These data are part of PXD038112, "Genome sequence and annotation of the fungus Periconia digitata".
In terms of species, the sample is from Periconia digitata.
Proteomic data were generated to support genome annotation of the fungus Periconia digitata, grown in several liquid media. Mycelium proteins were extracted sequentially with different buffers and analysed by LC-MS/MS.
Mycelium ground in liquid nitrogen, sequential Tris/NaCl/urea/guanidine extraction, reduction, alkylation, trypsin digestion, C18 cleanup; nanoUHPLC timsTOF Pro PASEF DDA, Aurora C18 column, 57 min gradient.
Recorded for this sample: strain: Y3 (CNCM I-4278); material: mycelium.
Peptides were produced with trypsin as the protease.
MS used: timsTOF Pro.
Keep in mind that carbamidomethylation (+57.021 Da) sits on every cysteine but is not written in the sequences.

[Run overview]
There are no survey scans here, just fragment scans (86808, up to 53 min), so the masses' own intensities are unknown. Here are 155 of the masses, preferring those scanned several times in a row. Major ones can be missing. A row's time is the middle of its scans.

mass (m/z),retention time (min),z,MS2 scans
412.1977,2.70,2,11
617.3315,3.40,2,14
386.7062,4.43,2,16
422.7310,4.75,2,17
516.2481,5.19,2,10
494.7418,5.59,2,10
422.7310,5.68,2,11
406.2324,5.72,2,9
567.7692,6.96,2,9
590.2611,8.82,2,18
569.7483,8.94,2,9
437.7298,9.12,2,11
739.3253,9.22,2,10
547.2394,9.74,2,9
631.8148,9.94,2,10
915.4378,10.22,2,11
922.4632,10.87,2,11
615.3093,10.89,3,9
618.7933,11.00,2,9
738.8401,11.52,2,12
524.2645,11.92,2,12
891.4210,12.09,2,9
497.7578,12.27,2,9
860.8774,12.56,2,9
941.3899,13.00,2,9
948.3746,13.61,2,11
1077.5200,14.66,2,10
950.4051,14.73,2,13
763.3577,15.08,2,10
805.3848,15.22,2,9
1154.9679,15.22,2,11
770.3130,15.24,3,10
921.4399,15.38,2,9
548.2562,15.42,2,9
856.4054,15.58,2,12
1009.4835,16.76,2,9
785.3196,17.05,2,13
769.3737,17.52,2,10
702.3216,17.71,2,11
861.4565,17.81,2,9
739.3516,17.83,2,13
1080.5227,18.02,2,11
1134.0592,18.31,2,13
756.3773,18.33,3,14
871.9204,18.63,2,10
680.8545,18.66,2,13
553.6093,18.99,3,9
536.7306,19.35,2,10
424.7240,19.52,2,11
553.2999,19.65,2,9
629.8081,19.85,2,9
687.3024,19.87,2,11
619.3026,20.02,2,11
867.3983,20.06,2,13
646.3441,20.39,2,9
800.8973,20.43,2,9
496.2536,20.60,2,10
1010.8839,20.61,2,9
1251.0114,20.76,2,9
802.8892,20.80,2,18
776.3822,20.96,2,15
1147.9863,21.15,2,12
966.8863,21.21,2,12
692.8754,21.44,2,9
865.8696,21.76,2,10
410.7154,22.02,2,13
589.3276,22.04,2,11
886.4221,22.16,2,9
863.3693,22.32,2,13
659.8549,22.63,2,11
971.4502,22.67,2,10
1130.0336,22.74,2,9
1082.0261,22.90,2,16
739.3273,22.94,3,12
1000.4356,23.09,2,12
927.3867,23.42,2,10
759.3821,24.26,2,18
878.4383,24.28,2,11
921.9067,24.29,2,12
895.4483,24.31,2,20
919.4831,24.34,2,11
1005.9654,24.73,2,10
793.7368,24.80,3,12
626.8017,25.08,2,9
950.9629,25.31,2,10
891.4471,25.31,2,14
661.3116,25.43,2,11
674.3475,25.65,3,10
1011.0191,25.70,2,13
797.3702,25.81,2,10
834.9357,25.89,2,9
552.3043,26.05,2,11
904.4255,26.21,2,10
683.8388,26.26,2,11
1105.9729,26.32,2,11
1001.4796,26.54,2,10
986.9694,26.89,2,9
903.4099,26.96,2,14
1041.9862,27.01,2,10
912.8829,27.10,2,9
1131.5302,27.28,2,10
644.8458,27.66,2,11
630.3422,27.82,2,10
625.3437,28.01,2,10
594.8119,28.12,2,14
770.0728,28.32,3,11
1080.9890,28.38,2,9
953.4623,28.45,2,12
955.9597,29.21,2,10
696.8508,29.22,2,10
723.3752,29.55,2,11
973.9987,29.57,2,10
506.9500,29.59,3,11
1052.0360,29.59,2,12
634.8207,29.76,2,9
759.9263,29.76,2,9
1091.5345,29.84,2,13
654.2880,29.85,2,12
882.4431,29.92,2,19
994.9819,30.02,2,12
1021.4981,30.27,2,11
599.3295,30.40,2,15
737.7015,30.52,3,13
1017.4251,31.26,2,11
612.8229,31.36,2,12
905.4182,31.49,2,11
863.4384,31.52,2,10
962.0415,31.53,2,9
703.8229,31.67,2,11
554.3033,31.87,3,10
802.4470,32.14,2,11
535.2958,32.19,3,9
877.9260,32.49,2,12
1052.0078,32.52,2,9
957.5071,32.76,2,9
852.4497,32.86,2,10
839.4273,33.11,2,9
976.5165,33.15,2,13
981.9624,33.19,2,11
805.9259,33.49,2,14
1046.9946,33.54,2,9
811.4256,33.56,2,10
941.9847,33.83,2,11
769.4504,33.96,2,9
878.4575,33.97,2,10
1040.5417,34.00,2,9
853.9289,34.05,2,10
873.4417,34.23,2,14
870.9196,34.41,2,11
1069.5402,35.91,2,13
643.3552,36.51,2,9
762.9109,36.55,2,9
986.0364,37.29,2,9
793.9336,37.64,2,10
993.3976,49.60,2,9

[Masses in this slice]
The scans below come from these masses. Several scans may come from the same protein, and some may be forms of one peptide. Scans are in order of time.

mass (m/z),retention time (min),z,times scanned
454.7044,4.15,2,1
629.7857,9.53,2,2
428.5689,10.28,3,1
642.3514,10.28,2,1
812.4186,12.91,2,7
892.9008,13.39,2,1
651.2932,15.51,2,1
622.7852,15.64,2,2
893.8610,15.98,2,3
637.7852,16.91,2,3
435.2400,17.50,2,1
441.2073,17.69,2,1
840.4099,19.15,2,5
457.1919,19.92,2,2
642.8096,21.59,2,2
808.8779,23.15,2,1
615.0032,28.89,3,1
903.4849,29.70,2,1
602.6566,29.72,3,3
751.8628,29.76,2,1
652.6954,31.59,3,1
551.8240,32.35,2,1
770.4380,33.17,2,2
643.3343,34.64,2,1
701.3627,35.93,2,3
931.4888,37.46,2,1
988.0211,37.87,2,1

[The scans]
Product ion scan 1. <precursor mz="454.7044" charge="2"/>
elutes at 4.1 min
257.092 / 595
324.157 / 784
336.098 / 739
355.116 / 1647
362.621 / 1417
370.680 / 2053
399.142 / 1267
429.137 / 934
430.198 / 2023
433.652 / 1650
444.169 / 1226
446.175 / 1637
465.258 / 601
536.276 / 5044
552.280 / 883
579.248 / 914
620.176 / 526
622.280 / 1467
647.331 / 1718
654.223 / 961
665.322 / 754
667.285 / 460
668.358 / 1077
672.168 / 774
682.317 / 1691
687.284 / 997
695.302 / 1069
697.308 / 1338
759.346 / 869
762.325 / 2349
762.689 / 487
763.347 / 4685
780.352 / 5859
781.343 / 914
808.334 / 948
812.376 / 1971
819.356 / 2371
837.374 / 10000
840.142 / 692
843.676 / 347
Peak labels:
536.276,y5
665.322,y6 +E
780.352,y7 +D
837.374,y8 +G
444.169,b5
324.157,y6-H2O++
819.356,y8-H2O
Hits:
1. AGDEAFGNK (90%)
From: Adenosylhomocysteinase (PDIGIT_LOCUS579, A0A9W4XDB4)

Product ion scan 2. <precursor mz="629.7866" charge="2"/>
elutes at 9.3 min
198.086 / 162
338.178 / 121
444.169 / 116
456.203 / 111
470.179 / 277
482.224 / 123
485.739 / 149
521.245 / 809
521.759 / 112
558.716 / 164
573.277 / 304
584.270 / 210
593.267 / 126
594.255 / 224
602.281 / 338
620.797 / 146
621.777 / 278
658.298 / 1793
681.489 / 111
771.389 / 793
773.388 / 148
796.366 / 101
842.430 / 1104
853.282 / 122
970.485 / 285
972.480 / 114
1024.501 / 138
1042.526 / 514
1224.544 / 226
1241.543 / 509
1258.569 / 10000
Peak labels:
521.245,y5
658.298,y6 +H
771.389,y7 +L
842.430,y8 +A
970.485,y9 +Q
485.739,y9++
1024.501,y10-NH3
470.179,b5-H2O
620.797,p-H2O++
1258.569,p
338.178,LHS internal
Hits:
1. GCAQALHSMGAR (90%)
From: Adenosylhomocysteinase (PDIGIT_LOCUS579, A0A9W4XDB4)

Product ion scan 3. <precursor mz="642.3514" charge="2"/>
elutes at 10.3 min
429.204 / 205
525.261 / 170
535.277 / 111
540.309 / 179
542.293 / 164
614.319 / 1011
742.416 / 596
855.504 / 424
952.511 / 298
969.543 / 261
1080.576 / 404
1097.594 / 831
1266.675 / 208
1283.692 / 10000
Peak labels:
614.319,y5
742.416,y6 +K
855.504,y7 +I
969.543,y8 +N
1097.594,y9 +Q
429.204,b4
542.293,b5 +I
952.511,y8-NH3
1080.576,y9-NH3
540.309,y9-H2O++
525.261,b5-NH3
1283.692,p
Hits:
1. SVQNIKPQVDR (99%)
From: Adenosylhomocysteinase (PDIGIT_LOCUS579, A0A9W4XDB4)

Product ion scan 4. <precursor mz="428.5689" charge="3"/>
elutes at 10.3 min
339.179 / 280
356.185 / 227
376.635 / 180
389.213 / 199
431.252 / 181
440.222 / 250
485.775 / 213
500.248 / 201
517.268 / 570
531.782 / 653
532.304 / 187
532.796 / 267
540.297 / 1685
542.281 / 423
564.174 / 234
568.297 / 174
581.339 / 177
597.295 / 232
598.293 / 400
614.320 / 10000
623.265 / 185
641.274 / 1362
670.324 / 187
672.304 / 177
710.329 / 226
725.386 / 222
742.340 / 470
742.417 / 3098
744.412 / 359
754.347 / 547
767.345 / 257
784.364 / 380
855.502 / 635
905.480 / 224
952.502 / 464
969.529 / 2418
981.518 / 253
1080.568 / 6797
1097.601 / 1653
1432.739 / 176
Same neutral mass as scan 3, in a different charge state and at about the same time. The peaks in common include scan 3's y5, y6, y7 and y9.
Peak labels:
389.213,y3 +VDR
517.268,y4 +Q
614.320,y5 +P
742.417,y6 +K
855.502,y7 +I
1097.601,y9 +QN
500.248,y4-NH3
597.295,y5-NH3
725.386,y6-NH3
1080.568,y9-NH3
540.297,y9-H2O++
Hits:
1. SVQNIKPQVDR (99%)
From: Adenosylhomocysteinase (PDIGIT_LOCUS579, A0A9W4XDB4)

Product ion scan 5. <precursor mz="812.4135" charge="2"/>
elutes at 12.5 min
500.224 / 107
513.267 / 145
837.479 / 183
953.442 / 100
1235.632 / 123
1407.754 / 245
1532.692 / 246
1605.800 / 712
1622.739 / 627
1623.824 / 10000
Peak labels:
837.479,y8
1407.754,y14
1623.824,p
Hits:
1. ESPVTSDAPVKPSPGR (40%)
From: Protein BNI4 (PDIGIT_LOCUS9637, A0A9W4UIW8), if the peptide is right

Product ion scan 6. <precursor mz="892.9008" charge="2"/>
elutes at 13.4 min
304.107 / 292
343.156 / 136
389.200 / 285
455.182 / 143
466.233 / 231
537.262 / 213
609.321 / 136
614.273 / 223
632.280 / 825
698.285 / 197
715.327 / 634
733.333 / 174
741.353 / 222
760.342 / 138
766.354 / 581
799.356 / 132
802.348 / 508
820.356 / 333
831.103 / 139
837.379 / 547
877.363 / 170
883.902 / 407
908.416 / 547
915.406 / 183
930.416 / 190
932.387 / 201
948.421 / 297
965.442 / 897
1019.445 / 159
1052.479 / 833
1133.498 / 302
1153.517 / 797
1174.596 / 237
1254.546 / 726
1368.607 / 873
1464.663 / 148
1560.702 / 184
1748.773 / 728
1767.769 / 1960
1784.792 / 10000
Peak labels:
466.233,y3 +YQR
766.354,y6 +NDA
837.379,y7 +A
908.416,y8 +A
965.442,y9 +G
1052.479,y10 +S
1153.517,y11 +T
1254.546,y12 +T
1368.607,y13 +N
741.353,y14++ +I
304.107,b3 +STD
632.280,b6 +INT
733.333,b7 +T
820.356,b8 +S
948.421,b10 +GA
1019.445,b11 +A
1133.498,b12 +N
1464.663,y14-NH3
614.273,b6-H2O
715.327,b7-H2O
802.348,b8-H2O
930.416,b10-H2O
883.902,p-H2O++
1784.792,p
343.156,DIN internal
Hits:
1. STDINTTSGAANDAYQR (99%)
From: Protein BNI4 (PDIGIT_LOCUS9637, A0A9W4UIW8)

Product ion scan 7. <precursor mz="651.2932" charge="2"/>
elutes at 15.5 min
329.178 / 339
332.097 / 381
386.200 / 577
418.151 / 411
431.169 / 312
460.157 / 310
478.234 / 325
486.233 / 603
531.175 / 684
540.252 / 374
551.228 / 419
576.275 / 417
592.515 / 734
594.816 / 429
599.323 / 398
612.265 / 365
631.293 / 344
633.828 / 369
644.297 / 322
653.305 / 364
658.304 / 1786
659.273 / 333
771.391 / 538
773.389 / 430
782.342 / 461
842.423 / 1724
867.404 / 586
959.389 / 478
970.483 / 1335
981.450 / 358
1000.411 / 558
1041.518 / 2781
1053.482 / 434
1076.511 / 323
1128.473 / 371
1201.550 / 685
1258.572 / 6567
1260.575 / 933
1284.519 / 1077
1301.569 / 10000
Against scan 2, this peptide measures about 43.01 Da heavier. Shared peaks include scan 2's y6, y7, y8 and y9.
Peak labels:
658.304,y6
771.391,y7 +L
386.200,y7++
842.423,y8 +A
970.483,y9 +Q
1041.518,y10 +A
1201.550,y11 +C
332.097,b3 +[+43.0058]-GCA
460.157,b4 +Q
1301.569,p
431.169,CAQA internal
Hits:
1. [+43.0058]-GCAQALHSMGAR (85%)
From: Adenosylhomocysteinase (PDIGIT_LOCUS579, A0A9W4XDB4)

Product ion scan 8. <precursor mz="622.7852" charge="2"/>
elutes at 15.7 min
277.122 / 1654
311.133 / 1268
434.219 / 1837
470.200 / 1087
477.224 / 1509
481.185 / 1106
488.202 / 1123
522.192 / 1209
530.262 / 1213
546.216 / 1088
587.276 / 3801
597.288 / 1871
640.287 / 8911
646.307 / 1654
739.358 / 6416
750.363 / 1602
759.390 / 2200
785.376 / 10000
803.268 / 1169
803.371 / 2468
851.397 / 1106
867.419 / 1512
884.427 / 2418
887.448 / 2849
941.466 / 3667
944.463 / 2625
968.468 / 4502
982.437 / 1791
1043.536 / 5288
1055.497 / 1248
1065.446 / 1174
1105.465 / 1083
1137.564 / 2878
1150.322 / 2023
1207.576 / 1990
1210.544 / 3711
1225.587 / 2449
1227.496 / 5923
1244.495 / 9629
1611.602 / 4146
Peak labels:
477.224,y4
640.287,y5 +Y
739.358,y6 +V
867.419,y7 +Q
434.219,y7++
968.468,y8 +T
277.122,b2 +EF
587.276,b5-H2O
Hits:
1. EFTQVYSQDK (90%)
From: Protein transport protein SEC22 (PDIGIT_LOCUS6685, A0A9W4XUS1)

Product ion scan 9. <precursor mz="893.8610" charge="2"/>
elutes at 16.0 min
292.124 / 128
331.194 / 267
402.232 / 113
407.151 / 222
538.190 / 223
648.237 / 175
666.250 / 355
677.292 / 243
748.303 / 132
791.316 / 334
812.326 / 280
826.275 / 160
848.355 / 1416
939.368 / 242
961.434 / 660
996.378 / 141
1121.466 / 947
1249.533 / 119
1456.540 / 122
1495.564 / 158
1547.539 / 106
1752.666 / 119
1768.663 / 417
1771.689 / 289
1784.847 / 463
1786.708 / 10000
Peak labels:
331.194,y3 +PSK
402.232,y4 +A
677.292,y6 +CD
791.316,y7 +N
848.355,y8 +G
961.434,y9 +I
1121.466,y10 +C
1249.533,y11 +Q
1495.564,y13 +DM
748.303,y13++
812.326,y14++ +Q
292.124,b2 +YQ
407.151,b3 +D
538.190,b4 +M
666.250,b5 +Q
826.275,b6 +C
939.368,b7 +I
996.378,b8 +G
1456.540,b12
648.237,b5-H2O
1786.708,p
Hits:
1. YQDMQCIGNCDAPSK (99%)
From: Integral membrane protein (PDIGIT_LOCUS6130, A0A9W4XIE3)

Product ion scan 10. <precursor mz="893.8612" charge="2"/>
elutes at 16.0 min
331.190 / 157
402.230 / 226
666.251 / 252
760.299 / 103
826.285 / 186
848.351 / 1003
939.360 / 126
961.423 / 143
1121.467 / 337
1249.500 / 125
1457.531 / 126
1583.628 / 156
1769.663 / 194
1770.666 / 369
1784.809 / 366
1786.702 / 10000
The same precursor as scan 9 and at about the same time. Recurring here: scan 9's b5, b6, b7, y3, y4, y8, y9 and y10.
Peak labels:
331.190,y3 +PSK
402.230,y4 +A
848.351,y8
961.423,y9 +I
1121.467,y10 +C
1249.500,y11 +Q
666.251,b5
826.285,b6 +C
939.360,b7 +I
1786.702,p
Hits:
1. YQDMQCIGNCDAPSK (90%)
From: Integral membrane protein (PDIGIT_LOCUS6130, A0A9W4XIE3)

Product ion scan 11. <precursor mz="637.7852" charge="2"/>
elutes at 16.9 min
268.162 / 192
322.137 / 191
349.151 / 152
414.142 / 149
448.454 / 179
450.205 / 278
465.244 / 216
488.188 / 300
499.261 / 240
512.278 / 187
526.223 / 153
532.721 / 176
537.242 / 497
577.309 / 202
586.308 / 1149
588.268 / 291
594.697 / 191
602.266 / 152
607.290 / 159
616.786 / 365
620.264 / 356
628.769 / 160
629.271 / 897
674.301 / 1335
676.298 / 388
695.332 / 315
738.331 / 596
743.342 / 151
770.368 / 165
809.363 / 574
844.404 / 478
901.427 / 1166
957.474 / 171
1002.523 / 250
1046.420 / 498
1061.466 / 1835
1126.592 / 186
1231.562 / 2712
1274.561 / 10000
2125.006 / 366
Peak labels:
537.242,y5
674.301,y6 +H
488.188,b5
738.331,b7 +LH
629.271,p-NH3++
1274.561,p
Hits:
1. GCAQALHSM[+15.9949]GAR (90%)
From: Adenosylhomocysteinase (PDIGIT_LOCUS579, A0A9W4XDB4)

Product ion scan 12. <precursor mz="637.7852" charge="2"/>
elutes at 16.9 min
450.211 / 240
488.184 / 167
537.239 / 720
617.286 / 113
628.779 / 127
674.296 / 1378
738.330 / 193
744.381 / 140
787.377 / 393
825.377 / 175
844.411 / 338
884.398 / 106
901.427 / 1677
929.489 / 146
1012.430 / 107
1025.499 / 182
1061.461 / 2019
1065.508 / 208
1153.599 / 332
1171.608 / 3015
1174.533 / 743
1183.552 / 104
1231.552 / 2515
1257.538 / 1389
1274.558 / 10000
The same precursor as scan 11 and at about the same time. Shared peaks include that scan's b5, b7, y5 and y6.
Peak labels:
450.211,y4
537.239,y5 +S
674.296,y6 +H
787.377,y7 +L
488.184,b5
738.330,b7 +LH
825.377,b8 +S
628.779,p-H2O++
1274.558,p
Hits:
1. GCAQALHSM[+15.9949]GAR (90%)
From: Adenosylhomocysteinase (PDIGIT_LOCUS579, A0A9W4XDB4)

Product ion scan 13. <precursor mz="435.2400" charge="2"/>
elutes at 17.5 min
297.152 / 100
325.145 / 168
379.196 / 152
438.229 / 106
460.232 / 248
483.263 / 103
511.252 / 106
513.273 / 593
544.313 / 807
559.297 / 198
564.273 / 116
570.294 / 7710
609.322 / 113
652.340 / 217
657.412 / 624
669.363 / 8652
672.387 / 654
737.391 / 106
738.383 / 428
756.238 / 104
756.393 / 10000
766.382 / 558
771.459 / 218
Peak labels:
570.294,y4
669.363,y5 +V
756.393,y6 +S
652.340,y5-NH3
738.383,y6-H2O
Hits:
1. LSVM[+15.9949]LYK (95%)
From: Uncharacterized protein (PDIGIT_LOCUS13307, A0A9W4USG3)

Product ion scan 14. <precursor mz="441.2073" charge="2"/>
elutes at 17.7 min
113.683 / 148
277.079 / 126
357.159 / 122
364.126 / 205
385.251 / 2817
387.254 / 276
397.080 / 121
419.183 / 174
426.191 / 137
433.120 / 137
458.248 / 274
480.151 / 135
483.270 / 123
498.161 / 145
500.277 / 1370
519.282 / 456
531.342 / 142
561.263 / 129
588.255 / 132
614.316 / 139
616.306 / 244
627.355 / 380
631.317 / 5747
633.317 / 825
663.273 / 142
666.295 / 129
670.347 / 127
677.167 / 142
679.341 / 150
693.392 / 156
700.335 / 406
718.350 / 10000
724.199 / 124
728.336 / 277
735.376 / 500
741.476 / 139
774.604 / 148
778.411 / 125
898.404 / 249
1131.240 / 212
Peak labels:
385.251,y3 +PIR
500.277,y4 +D
631.317,y5 +M
718.350,y6 +S
700.335,y6-H2O
364.126,b3-H2O
Hits:
1. YSMDPIR (95%)
From: Integral membrane protein (PDIGIT_LOCUS6130, A0A9W4XIE3)

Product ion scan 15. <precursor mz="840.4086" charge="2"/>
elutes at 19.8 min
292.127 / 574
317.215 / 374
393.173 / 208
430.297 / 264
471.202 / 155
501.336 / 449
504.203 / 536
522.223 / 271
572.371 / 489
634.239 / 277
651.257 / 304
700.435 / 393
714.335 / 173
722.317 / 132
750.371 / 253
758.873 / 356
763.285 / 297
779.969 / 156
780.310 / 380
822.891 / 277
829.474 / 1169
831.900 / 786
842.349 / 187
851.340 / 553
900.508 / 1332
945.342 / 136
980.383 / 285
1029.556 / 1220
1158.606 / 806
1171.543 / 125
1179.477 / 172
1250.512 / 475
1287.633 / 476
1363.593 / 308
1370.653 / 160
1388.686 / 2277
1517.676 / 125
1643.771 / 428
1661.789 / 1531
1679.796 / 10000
Peak labels:
317.215,y3 +VAK
430.297,y4 +I
501.336,y5 +A
572.371,y6 +A
700.435,y7 +Q
829.474,y8 +E
900.508,y9 +A
1029.556,y10 +E
1158.606,y11 +E
1287.633,y12 +E
1388.686,y13 +T
758.873,y14++ +Q
292.127,b2 +YQ
393.173,b3 +T
522.223,b4 +E
651.257,b5 +E
780.310,b6 +E
851.340,b7 +A
980.383,b8 +E
1179.477,b10 +QA
1250.512,b11 +A
1363.593,b12 +I
1370.653,y13-H2O
750.371,y14-NH3++
504.203,b4-H2O
634.239,b5-NH3
763.285,b6-NH3
831.900,p-NH3++
1679.796,p
Hits:
1. YQTEEEAEQAAIVAK (99%)
From: Protein BNI4 (PDIGIT_LOCUS9637, A0A9W4UIW8)

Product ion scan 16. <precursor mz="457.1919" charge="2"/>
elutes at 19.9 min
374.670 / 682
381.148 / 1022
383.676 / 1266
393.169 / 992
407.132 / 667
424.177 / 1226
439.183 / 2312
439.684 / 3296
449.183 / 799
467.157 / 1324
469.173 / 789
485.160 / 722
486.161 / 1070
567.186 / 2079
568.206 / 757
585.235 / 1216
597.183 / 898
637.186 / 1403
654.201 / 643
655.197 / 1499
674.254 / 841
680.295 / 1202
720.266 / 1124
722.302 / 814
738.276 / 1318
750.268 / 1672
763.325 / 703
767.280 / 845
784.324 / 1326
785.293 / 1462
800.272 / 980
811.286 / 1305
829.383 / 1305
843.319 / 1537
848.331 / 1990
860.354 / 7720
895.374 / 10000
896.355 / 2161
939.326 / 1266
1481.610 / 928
Peak labels:
485.160,y4
597.183,b5
654.201,b6 +G
767.280,b7 +I
680.295,y6-NH3
383.676,y7-H2O++
Hits:
1. ESLVDGIK with an iron(III) ion in place of three protons (+52.911 Da) (unlocalised) (40%)
From: Adenosylhomocysteinase (PDIGIT_LOCUS579, A0A9W4XDB4), if the peptide is right

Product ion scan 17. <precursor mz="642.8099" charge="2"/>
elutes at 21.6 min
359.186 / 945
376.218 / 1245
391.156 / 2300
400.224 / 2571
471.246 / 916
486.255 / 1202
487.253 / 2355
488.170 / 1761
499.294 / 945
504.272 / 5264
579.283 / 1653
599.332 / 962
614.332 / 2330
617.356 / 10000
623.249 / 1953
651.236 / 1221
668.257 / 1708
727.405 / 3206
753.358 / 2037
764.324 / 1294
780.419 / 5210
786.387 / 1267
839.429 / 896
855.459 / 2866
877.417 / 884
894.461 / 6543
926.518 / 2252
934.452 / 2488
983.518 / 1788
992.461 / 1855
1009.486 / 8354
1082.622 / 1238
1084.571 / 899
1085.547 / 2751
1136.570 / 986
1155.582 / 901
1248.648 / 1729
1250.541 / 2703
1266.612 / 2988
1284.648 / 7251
Peak labels:
376.218,y3 +QTK
504.272,y4 +Q
617.356,y5 +I
780.419,y6 +Y
894.461,y7 +N
1009.486,y8 +D
391.156,b4
668.257,b6 +NY
359.186,y3-NH3
487.253,y4-NH3
992.461,y8-NH3
488.170,b5-NH3
651.236,b6-NH3
764.324,b7-NH3
Hits:
1. AGFDNYIQQTK (99%)
From: Protein transport protein SEC22 (PDIGIT_LOCUS6685, A0A9W4XUS1)

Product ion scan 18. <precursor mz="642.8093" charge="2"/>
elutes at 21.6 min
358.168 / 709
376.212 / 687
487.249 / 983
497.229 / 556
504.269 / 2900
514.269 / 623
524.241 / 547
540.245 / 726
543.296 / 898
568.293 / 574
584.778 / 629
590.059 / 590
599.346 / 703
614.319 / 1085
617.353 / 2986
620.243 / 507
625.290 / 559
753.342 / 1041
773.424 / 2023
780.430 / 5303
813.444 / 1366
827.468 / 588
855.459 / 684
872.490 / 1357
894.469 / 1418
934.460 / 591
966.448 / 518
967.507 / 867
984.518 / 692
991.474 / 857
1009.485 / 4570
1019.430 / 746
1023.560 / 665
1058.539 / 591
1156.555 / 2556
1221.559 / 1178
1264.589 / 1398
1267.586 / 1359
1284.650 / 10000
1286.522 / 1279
Same precursor as scan 17 and at about the same time. Recurring here: scan 17's y3, y4, y5, y6, y7 and y8.
Peak labels:
376.212,y3 +QTK
504.269,y4 +Q
617.353,y5 +I
780.430,y6 +Y
894.469,y7 +N
1009.485,y8 +D
1156.555,y9 +F
487.249,y4-NH3
599.346,y5-H2O
991.474,y8-H2O
1019.430,b9-H2O
358.168,QQT internal
Hits:
1. AGFDNYIQQTK (99%)
From: Protein transport protein SEC22 (PDIGIT_LOCUS6685, A0A9W4XUS1)

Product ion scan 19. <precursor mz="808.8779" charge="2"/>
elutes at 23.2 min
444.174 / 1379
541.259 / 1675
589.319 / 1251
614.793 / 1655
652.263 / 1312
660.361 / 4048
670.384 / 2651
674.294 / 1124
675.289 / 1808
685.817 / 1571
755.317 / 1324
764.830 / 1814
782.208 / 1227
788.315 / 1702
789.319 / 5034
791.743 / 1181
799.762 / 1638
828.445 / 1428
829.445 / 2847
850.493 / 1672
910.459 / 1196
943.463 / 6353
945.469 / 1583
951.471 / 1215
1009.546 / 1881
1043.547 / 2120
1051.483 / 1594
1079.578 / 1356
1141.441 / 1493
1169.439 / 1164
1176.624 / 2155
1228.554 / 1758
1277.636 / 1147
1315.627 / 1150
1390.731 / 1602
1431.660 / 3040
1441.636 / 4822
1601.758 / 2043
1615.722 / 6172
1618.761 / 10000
Peak labels:
828.445,y7
943.463,y8 +D
1315.627,y12
674.294,b7
789.319,b8 +D
Hits:
1. SVDSGEVDPELNEVK (60%)
From: Protein transport protein SEC22 (PDIGIT_LOCUS6685, A0A9W4XUS1), if the peptide is right

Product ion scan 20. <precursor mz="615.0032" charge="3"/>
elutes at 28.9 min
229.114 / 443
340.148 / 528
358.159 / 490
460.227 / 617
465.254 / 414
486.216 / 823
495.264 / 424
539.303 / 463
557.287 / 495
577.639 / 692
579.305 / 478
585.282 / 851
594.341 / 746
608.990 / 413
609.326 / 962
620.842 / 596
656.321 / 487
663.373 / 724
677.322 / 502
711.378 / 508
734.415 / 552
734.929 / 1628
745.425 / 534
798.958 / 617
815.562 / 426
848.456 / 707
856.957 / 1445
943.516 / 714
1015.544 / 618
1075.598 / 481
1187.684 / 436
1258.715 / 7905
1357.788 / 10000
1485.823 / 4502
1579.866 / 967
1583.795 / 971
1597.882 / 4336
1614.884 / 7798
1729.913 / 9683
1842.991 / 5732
Peak labels:
711.378,y6
1187.684,y10
594.341,y10++
1258.715,y11 +A
1357.788,y12 +V
1614.884,y14 +EQ
1729.913,y15 +D
229.114,b2 +LD
358.159,b3 +E
486.216,b4 +Q
585.282,b5 +V
656.321,b6 +A
734.415,y13-H2O++
340.148,b3-H2O
557.287,a5
609.326,p-NH3+++
1842.991,p
Hits:
1. LDEQVALLHLDHVNVK (90%)
From: Adenosylhomocysteinase (PDIGIT_LOCUS579, A0A9W4XDB4)

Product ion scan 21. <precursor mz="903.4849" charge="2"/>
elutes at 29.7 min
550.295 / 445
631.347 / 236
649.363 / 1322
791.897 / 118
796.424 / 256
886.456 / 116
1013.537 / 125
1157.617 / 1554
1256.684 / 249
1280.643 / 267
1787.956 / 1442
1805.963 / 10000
Peak labels:
1157.617,y11
1256.684,y12 +V
550.295,b5
649.363,b6 +V
631.347,b6-H2O
Hits:
1. EHGLLVPAINVNDSVTK (60%)
From: Adenosylhomocysteinase (PDIGIT_LOCUS579, A0A9W4XDB4), if the peptide is right

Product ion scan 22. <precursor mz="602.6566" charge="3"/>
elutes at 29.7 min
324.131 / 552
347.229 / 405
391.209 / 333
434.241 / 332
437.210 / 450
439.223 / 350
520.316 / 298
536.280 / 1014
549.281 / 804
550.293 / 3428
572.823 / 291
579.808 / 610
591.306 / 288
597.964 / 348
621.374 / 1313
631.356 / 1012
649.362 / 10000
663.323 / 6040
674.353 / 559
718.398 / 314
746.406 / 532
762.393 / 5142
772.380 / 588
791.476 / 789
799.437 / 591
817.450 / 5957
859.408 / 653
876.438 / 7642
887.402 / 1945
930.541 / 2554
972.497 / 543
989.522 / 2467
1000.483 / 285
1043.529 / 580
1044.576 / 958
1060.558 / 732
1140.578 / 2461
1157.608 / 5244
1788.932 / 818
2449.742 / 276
Peak labels:
347.229,y3 +VTK
549.281,y5 +DS
663.323,y6 +N
762.393,y7 +V
876.438,y8 +N
989.522,y9 +I
1060.558,y10 +A
1157.608,y11 +P
324.131,b3 +EHG
437.210,b4 +L
550.293,b5 +L
649.362,b6 +V
746.406,b7 +P
817.450,b8 +A
930.541,b9 +I
1044.576,b10 +N
859.408,y8-NH3
972.497,y9-NH3
1043.529,y10-NH3
1140.578,y11-NH3
631.356,b6-H2O
799.437,b8-H2O
Hits:
1. EHGLLVPAINVNDSVTK (98%)
From: Adenosylhomocysteinase (PDIGIT_LOCUS579, A0A9W4XDB4)

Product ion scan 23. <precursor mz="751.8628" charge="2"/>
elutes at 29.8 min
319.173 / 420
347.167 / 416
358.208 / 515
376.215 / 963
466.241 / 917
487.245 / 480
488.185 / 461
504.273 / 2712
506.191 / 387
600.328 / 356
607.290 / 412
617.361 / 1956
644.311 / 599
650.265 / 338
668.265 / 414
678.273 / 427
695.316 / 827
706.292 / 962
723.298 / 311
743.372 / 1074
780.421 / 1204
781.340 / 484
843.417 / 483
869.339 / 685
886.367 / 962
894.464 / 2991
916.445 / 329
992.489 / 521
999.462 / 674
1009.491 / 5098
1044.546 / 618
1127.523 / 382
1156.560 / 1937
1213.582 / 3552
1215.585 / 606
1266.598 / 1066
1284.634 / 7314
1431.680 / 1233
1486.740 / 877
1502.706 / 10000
Against scan 17, this peptide measures about 218.11 Da heavier. Shared peaks include that scan's y3, y4, y5, y6, y7 and y8. Shifted by that mass: that scan's b6 to 886.367 (b8 here).
Peak labels:
376.215,y3 +QTK
504.273,y4 +Q
617.361,y5 +I
780.421,y6 +Y
894.464,y7 +N
1009.491,y8 +D
1156.560,y9 +F
1213.582,y10 +G
607.290,y10++
1284.634,y11 +A
1431.680,y12 +F
347.167,b4
723.298,b7 +FDN
886.367,b8 +Y
999.462,b9 +I
1127.523,b10 +Q
358.208,y3-H2O
487.245,y4-NH3
600.328,y5-NH3
1266.598,y11-H2O
706.292,b7-NH3
869.339,b8-NH3
319.173,a4
695.316,a7
Hits:
1. AFAGFDNYIQQTK (99%)
From: Protein transport protein SEC22 (PDIGIT_LOCUS6685, A0A9W4XUS1)

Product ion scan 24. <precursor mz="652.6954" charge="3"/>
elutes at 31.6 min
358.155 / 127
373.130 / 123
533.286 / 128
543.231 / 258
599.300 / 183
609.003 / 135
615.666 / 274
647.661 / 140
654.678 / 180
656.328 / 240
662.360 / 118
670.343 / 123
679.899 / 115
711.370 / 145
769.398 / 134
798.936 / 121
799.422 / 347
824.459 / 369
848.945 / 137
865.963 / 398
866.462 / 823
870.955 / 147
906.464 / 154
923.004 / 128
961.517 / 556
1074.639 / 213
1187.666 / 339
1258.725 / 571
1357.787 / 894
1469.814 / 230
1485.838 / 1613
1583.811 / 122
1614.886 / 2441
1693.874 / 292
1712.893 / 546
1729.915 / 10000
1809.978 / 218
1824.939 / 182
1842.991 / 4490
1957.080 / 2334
Compared with scan 20, this peptide measures about 113.08 Da heavier. Shared peaks include that scan's y6, y11, y12, y14 and y15. Moved by the same mass: that scan's b4 to 599.300 (b5 here), b6 to 769.398 (b7 here).
Peak labels:
711.370,y6
824.459,y7 +L
961.517,y8 +H
1258.725,y11 +ALL
1357.787,y12 +V
1485.838,y13 +Q
1614.886,y14 +E
1729.915,y15 +D
1842.991,y16 +L
599.300,b5
769.398,b7 +VA
798.936,b14++
1809.978,b16 +NV
1712.893,y15-NH3
1693.874,b15-NH3
373.130,DEQ internal
Hits:
1. ILDEQVALLHLDHVNVK (99%)
From: Adenosylhomocysteinase (PDIGIT_LOCUS579, A0A9W4XDB4)

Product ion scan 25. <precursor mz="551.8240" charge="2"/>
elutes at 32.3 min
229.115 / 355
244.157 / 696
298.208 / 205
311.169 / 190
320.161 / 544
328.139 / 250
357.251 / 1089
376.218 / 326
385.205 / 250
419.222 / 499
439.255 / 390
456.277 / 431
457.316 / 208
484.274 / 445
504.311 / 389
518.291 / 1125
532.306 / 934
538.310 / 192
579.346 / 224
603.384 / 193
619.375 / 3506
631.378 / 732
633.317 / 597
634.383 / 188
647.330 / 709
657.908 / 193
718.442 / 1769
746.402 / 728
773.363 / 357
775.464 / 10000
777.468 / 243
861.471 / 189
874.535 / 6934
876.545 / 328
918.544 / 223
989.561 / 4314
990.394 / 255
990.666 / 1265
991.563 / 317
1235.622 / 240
Peak labels:
357.251,y3 +LPK
619.375,y5 +YV
718.442,y6 +V
775.464,y7 +G
874.535,y8 +V
989.561,y9 +D
229.115,b2 +LD
385.205,b4 +VG
484.274,b5 +V
647.330,b6 +Y
746.402,b7 +V
456.277,a5
376.218,YVL internal
419.222,VGVY internal
Hits:
1. LDVGVYVLPK (99%)
From: Adenosylhomocysteinase (PDIGIT_LOCUS579, A0A9W4XDB4)

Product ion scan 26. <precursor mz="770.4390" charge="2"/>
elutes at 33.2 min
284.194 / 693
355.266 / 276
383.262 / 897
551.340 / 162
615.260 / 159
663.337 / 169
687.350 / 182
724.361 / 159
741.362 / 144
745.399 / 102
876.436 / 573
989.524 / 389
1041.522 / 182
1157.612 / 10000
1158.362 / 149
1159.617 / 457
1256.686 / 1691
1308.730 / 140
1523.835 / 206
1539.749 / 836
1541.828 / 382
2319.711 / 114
Against scan 22, the neutral mass is about 266.08 Da lighter. Recurring here: scan 22's y6, y8, y9 and y11.
Peak labels:
663.337,y6
876.436,y8 +NV
989.524,y9 +I
1157.612,y11 +PA
1256.686,y12 +V
284.194,b3 +GLL
383.262,b4 +V
Hits:
1. GLLVPAINVNDSVTK (90%)
From: Adenosylhomocysteinase (PDIGIT_LOCUS579, A0A9W4XDB4)

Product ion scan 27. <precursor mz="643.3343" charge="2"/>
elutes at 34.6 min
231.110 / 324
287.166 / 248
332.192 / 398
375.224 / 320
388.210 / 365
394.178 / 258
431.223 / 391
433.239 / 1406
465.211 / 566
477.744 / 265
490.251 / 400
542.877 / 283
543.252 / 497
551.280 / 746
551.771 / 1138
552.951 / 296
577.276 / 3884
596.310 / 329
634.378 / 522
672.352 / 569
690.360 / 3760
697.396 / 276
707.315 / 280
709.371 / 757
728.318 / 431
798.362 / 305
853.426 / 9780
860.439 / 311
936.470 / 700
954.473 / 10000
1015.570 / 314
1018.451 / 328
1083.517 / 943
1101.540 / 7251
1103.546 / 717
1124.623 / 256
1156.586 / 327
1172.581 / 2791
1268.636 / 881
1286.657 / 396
Peak labels:
375.224,y3 +LDK
490.251,y4 +D
577.276,y5 +S
690.360,y6 +L
853.426,y7 +Y
954.473,y8 +T
477.744,y8++
1101.540,y9 +F
551.280,y9++
1172.581,y10 +A
332.192,b3 +LAF
433.239,b4 +T
596.310,b5 +Y
672.352,y6-H2O
936.470,y8-H2O
1083.517,y9-H2O
Hits:
1. LAFTYLSDLDK (99%)
From: Protein transport protein SEC22 (PDIGIT_LOCUS6685, A0A9W4XUS1)

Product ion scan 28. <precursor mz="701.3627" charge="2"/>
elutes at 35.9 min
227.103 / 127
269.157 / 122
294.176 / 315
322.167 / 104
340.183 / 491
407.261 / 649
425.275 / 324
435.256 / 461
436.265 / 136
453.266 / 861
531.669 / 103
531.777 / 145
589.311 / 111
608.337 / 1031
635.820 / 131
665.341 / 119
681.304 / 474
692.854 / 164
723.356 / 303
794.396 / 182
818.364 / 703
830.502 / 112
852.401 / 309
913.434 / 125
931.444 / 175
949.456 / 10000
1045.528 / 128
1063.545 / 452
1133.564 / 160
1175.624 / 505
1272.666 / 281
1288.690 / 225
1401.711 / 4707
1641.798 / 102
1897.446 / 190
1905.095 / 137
Peak labels:
269.157,y2 +HI
608.337,y5 +PIE
723.356,y6 +D
852.401,y7 +E
949.456,y8 +P
531.777,y9++ +L
1175.624,y10 +L
1272.666,y11 +P
227.103,b2 +EP
340.183,b3 +L
453.266,b4 +L
794.396,b7 +PED
1133.564,b10 +PIE
635.820,b11++ +H
931.444,y8-H2O
435.256,b4-H2O
425.275,a4
692.854,p-NH3++
1401.711,p
665.341,PLLPED internal
681.304,PEDPIE internal
Hits:
1. EPLLPEDPIEHI (99%)
From: Integral membrane protein (PDIGIT_LOCUS6130, A0A9W4XIE3)

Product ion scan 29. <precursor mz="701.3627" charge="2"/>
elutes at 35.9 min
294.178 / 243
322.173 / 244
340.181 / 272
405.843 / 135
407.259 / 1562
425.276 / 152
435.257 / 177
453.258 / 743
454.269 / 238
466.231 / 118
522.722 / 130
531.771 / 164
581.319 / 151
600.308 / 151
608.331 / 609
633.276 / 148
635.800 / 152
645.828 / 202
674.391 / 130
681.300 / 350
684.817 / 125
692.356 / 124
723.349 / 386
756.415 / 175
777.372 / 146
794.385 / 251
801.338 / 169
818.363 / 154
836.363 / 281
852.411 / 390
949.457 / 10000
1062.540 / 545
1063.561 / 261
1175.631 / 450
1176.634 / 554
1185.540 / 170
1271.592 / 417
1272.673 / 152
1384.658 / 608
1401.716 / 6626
The same precursor as scan 28 and at about the same time. Recurring here: scan 28's b7, y5, y6, y7, y8, y9++, y10 and y11.
Peak labels:
608.331,y5
723.349,y6 +D
852.411,y7 +E
949.457,y8 +P
1062.540,y9 +L
531.771,y9++
1175.631,y10 +L
1272.673,y11 +P
340.181,b3 +EPL
453.258,b4 +L
794.385,b7 +PED
466.231,y8-H2O++
322.173,b3-H2O
435.257,b4-H2O
692.356,p-H2O++
1401.716,p
681.300,PEDPIE internal
1176.634,y10 isotope
Hits:
1. EPLLPEDPIEHI (99%)
From: Integral membrane protein (PDIGIT_LOCUS6130, A0A9W4XIE3)

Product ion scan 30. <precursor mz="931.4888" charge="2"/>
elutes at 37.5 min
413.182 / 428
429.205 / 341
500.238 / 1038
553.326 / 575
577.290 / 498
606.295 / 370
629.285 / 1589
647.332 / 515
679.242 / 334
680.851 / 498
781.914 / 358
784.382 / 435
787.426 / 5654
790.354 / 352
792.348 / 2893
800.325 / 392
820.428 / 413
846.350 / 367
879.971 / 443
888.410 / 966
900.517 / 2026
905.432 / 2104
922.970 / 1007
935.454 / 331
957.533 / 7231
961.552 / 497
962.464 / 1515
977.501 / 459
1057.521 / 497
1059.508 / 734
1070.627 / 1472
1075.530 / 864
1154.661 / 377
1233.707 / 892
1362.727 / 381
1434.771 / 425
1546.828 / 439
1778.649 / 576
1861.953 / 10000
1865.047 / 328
Peak labels:
577.290,y5
787.426,y7 +PI
900.517,y8 +L
957.533,y9 +G
1070.627,y10 +L
1233.707,y11 +Y
1362.727,y12 +E
429.205,b4
500.238,b5 +A
629.285,b6 +E
792.348,b7 +Y
905.432,b8 +L
962.464,b9 +G
1075.530,b10 +L
888.410,b8-NH3
1057.521,b10-H2O
922.970,p-NH3++
1861.953,p
Hits:
1. SNVQAEYLGLPIEGPFK (99%)
From: Adenosylhomocysteinase (PDIGIT_LOCUS579, A0A9W4XDB4)

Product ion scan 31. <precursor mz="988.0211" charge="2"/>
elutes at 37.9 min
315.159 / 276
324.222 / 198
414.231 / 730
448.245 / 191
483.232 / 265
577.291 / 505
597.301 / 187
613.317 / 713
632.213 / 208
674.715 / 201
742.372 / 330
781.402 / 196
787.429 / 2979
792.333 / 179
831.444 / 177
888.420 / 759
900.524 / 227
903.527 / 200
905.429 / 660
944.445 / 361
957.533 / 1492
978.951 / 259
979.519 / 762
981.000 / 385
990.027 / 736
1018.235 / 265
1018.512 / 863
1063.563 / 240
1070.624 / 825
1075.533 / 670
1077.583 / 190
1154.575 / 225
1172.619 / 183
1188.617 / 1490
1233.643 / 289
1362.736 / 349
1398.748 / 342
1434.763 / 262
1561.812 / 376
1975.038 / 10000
Relative to scan 30, this peptide measures about 113.06 Da heavier. Recurring here: that scan's y5, y7, y9 and y10. Moved by the same mass: that scan's b7 to 905.429 (b8 here), b8 to 1018.512 (b9 here), b9 to 1075.533 (b10 here), b10 to 1188.617 (b11 here).
Peak labels:
577.291,y5
787.429,y7 +PI
957.533,y9 +GL
1070.624,y10 +L
1561.812,y14
414.231,b4
742.372,b7 +QAE
905.429,b8 +Y
1018.512,b9 +L
1075.533,b10 +G
1188.617,b11 +L
1398.748,b13 +PI
1975.038,p
Hits:
1. LSNVQAEYLGLPIEGPFK (90%)
From: Adenosylhomocysteinase (PDIGIT_LOCUS579, A0A9W4XDB4)

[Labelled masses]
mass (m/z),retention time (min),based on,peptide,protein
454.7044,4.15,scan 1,AGDEAFGNK,Adenosylhomocysteinase (A0A9W4XDB4)
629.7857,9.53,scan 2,GCAQALHSMGAR,Adenosylhomocysteinase (A0A9W4XDB4)
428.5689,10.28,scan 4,SVQNIKPQVDR,Adenosylhomocysteinase (A0A9W4XDB4)
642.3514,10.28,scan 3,SVQNIKPQVDR,Adenosylhomocysteinase (A0A9W4XDB4)
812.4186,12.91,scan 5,ESPVTSDAPVKPSPGR (only a guess),"Protein BNI4 (A0A9W4UIW8), if the peptide is right"
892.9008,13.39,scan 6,STDINTTSGAANDAYQR,Protein BNI4 (A0A9W4UIW8)
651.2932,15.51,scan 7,[+43.0058]-GCAQALHSMGAR,Adenosylhomocysteinase (A0A9W4XDB4)
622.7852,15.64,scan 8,EFTQVYSQDK,Protein transport protein SEC22 (A0A9W4XUS1)
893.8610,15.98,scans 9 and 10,YQDMQCIGNCDAPSK,Integral membrane protein (A0A9W4XIE3)
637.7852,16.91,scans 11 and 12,GCAQALHSM[+15.9949]GAR,Adenosylhomocysteinase (A0A9W4XDB4)
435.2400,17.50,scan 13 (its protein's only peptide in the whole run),LSVM[+15.9949]LYK,Uncharacterized protein (A0A9W4USG3) (rests on one peptide)
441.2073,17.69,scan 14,YSMDPIR,Integral membrane protein (A0A9W4XIE3)
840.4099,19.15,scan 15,YQTEEEAEQAAIVAK,Protein BNI4 (A0A9W4UIW8)
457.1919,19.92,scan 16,ESLVDGIK + an iron(III) ion in place of three protons (+52.911 Da) (site open) (only a guess),"Adenosylhomocysteinase (A0A9W4XDB4), if the peptide is right"
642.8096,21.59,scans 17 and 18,AGFDNYIQQTK,Protein transport protein SEC22 (A0A9W4XUS1)
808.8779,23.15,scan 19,SVDSGEVDPELNEVK (uncertain),"Protein transport protein SEC22 (A0A9W4XUS1), if the peptide is right"
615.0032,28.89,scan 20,LDEQVALLHLDHVNVK,Adenosylhomocysteinase (A0A9W4XDB4)
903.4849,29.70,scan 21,EHGLLVPAINVNDSVTK (uncertain),"Adenosylhomocysteinase (A0A9W4XDB4), if the peptide is right"
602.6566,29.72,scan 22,EHGLLVPAINVNDSVTK,Adenosylhomocysteinase (A0A9W4XDB4)
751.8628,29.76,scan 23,AFAGFDNYIQQTK,Protein transport protein SEC22 (A0A9W4XUS1)
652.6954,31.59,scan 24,ILDEQVALLHLDHVNVK,Adenosylhomocysteinase (A0A9W4XDB4)
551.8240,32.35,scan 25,LDVGVYVLPK,Adenosylhomocysteinase (A0A9W4XDB4)
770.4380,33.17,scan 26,GLLVPAINVNDSVTK,Adenosylhomocysteinase (A0A9W4XDB4)
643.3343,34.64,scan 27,LAFTYLSDLDK,Protein transport protein SEC22 (A0A9W4XUS1)
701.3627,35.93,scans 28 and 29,EPLLPEDPIEHI,Integral membrane protein (A0A9W4XIE3)
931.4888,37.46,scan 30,SNVQAEYLGLPIEGPFK,Adenosylhomocysteinase (A0A9W4XDB4)
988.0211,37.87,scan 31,LSNVQAEYLGLPIEGPFK,Adenosylhomocysteinase (A0A9W4XDB4)

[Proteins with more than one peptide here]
- Scans 1, 2, 3, 4, 7, 11, 12, 20, 22, 24, 25, 26, 30 and 31: 10 peptides of Adenosylhomocysteinase (PDIGIT_LOCUS579, A0A9W4XDB4). These scans cover residues 227-243, 284-295, 374-384, 432-440, 450-476 and 480-497 of its 503 residues. Scans 16 and 21 may belong here too.
- Scans 6 and 15: 2 peptides of Protein BNI4 (PDIGIT_LOCUS9637, A0A9W4UIW8). These scans cover residues 441-455 and 573-589 of its 739 residues. Scan 5 may belong here too.
- Scans 8, 17, 18, 23 and 27: 4 peptides of Protein transport protein SEC22 (PDIGIT_LOCUS6685, A0A9W4XUS1). These scans cover residues 81-101 and 111-123 of its 215 residues. Scan 19 may belong here too.
- Scans 9, 10, 14, 28 and 29: 3 peptides of Integral membrane protein (PDIGIT_LOCUS6130, A0A9W4XIE3). These scans cover residues 27-41, 270-276 and 412-423 of its 423 residues.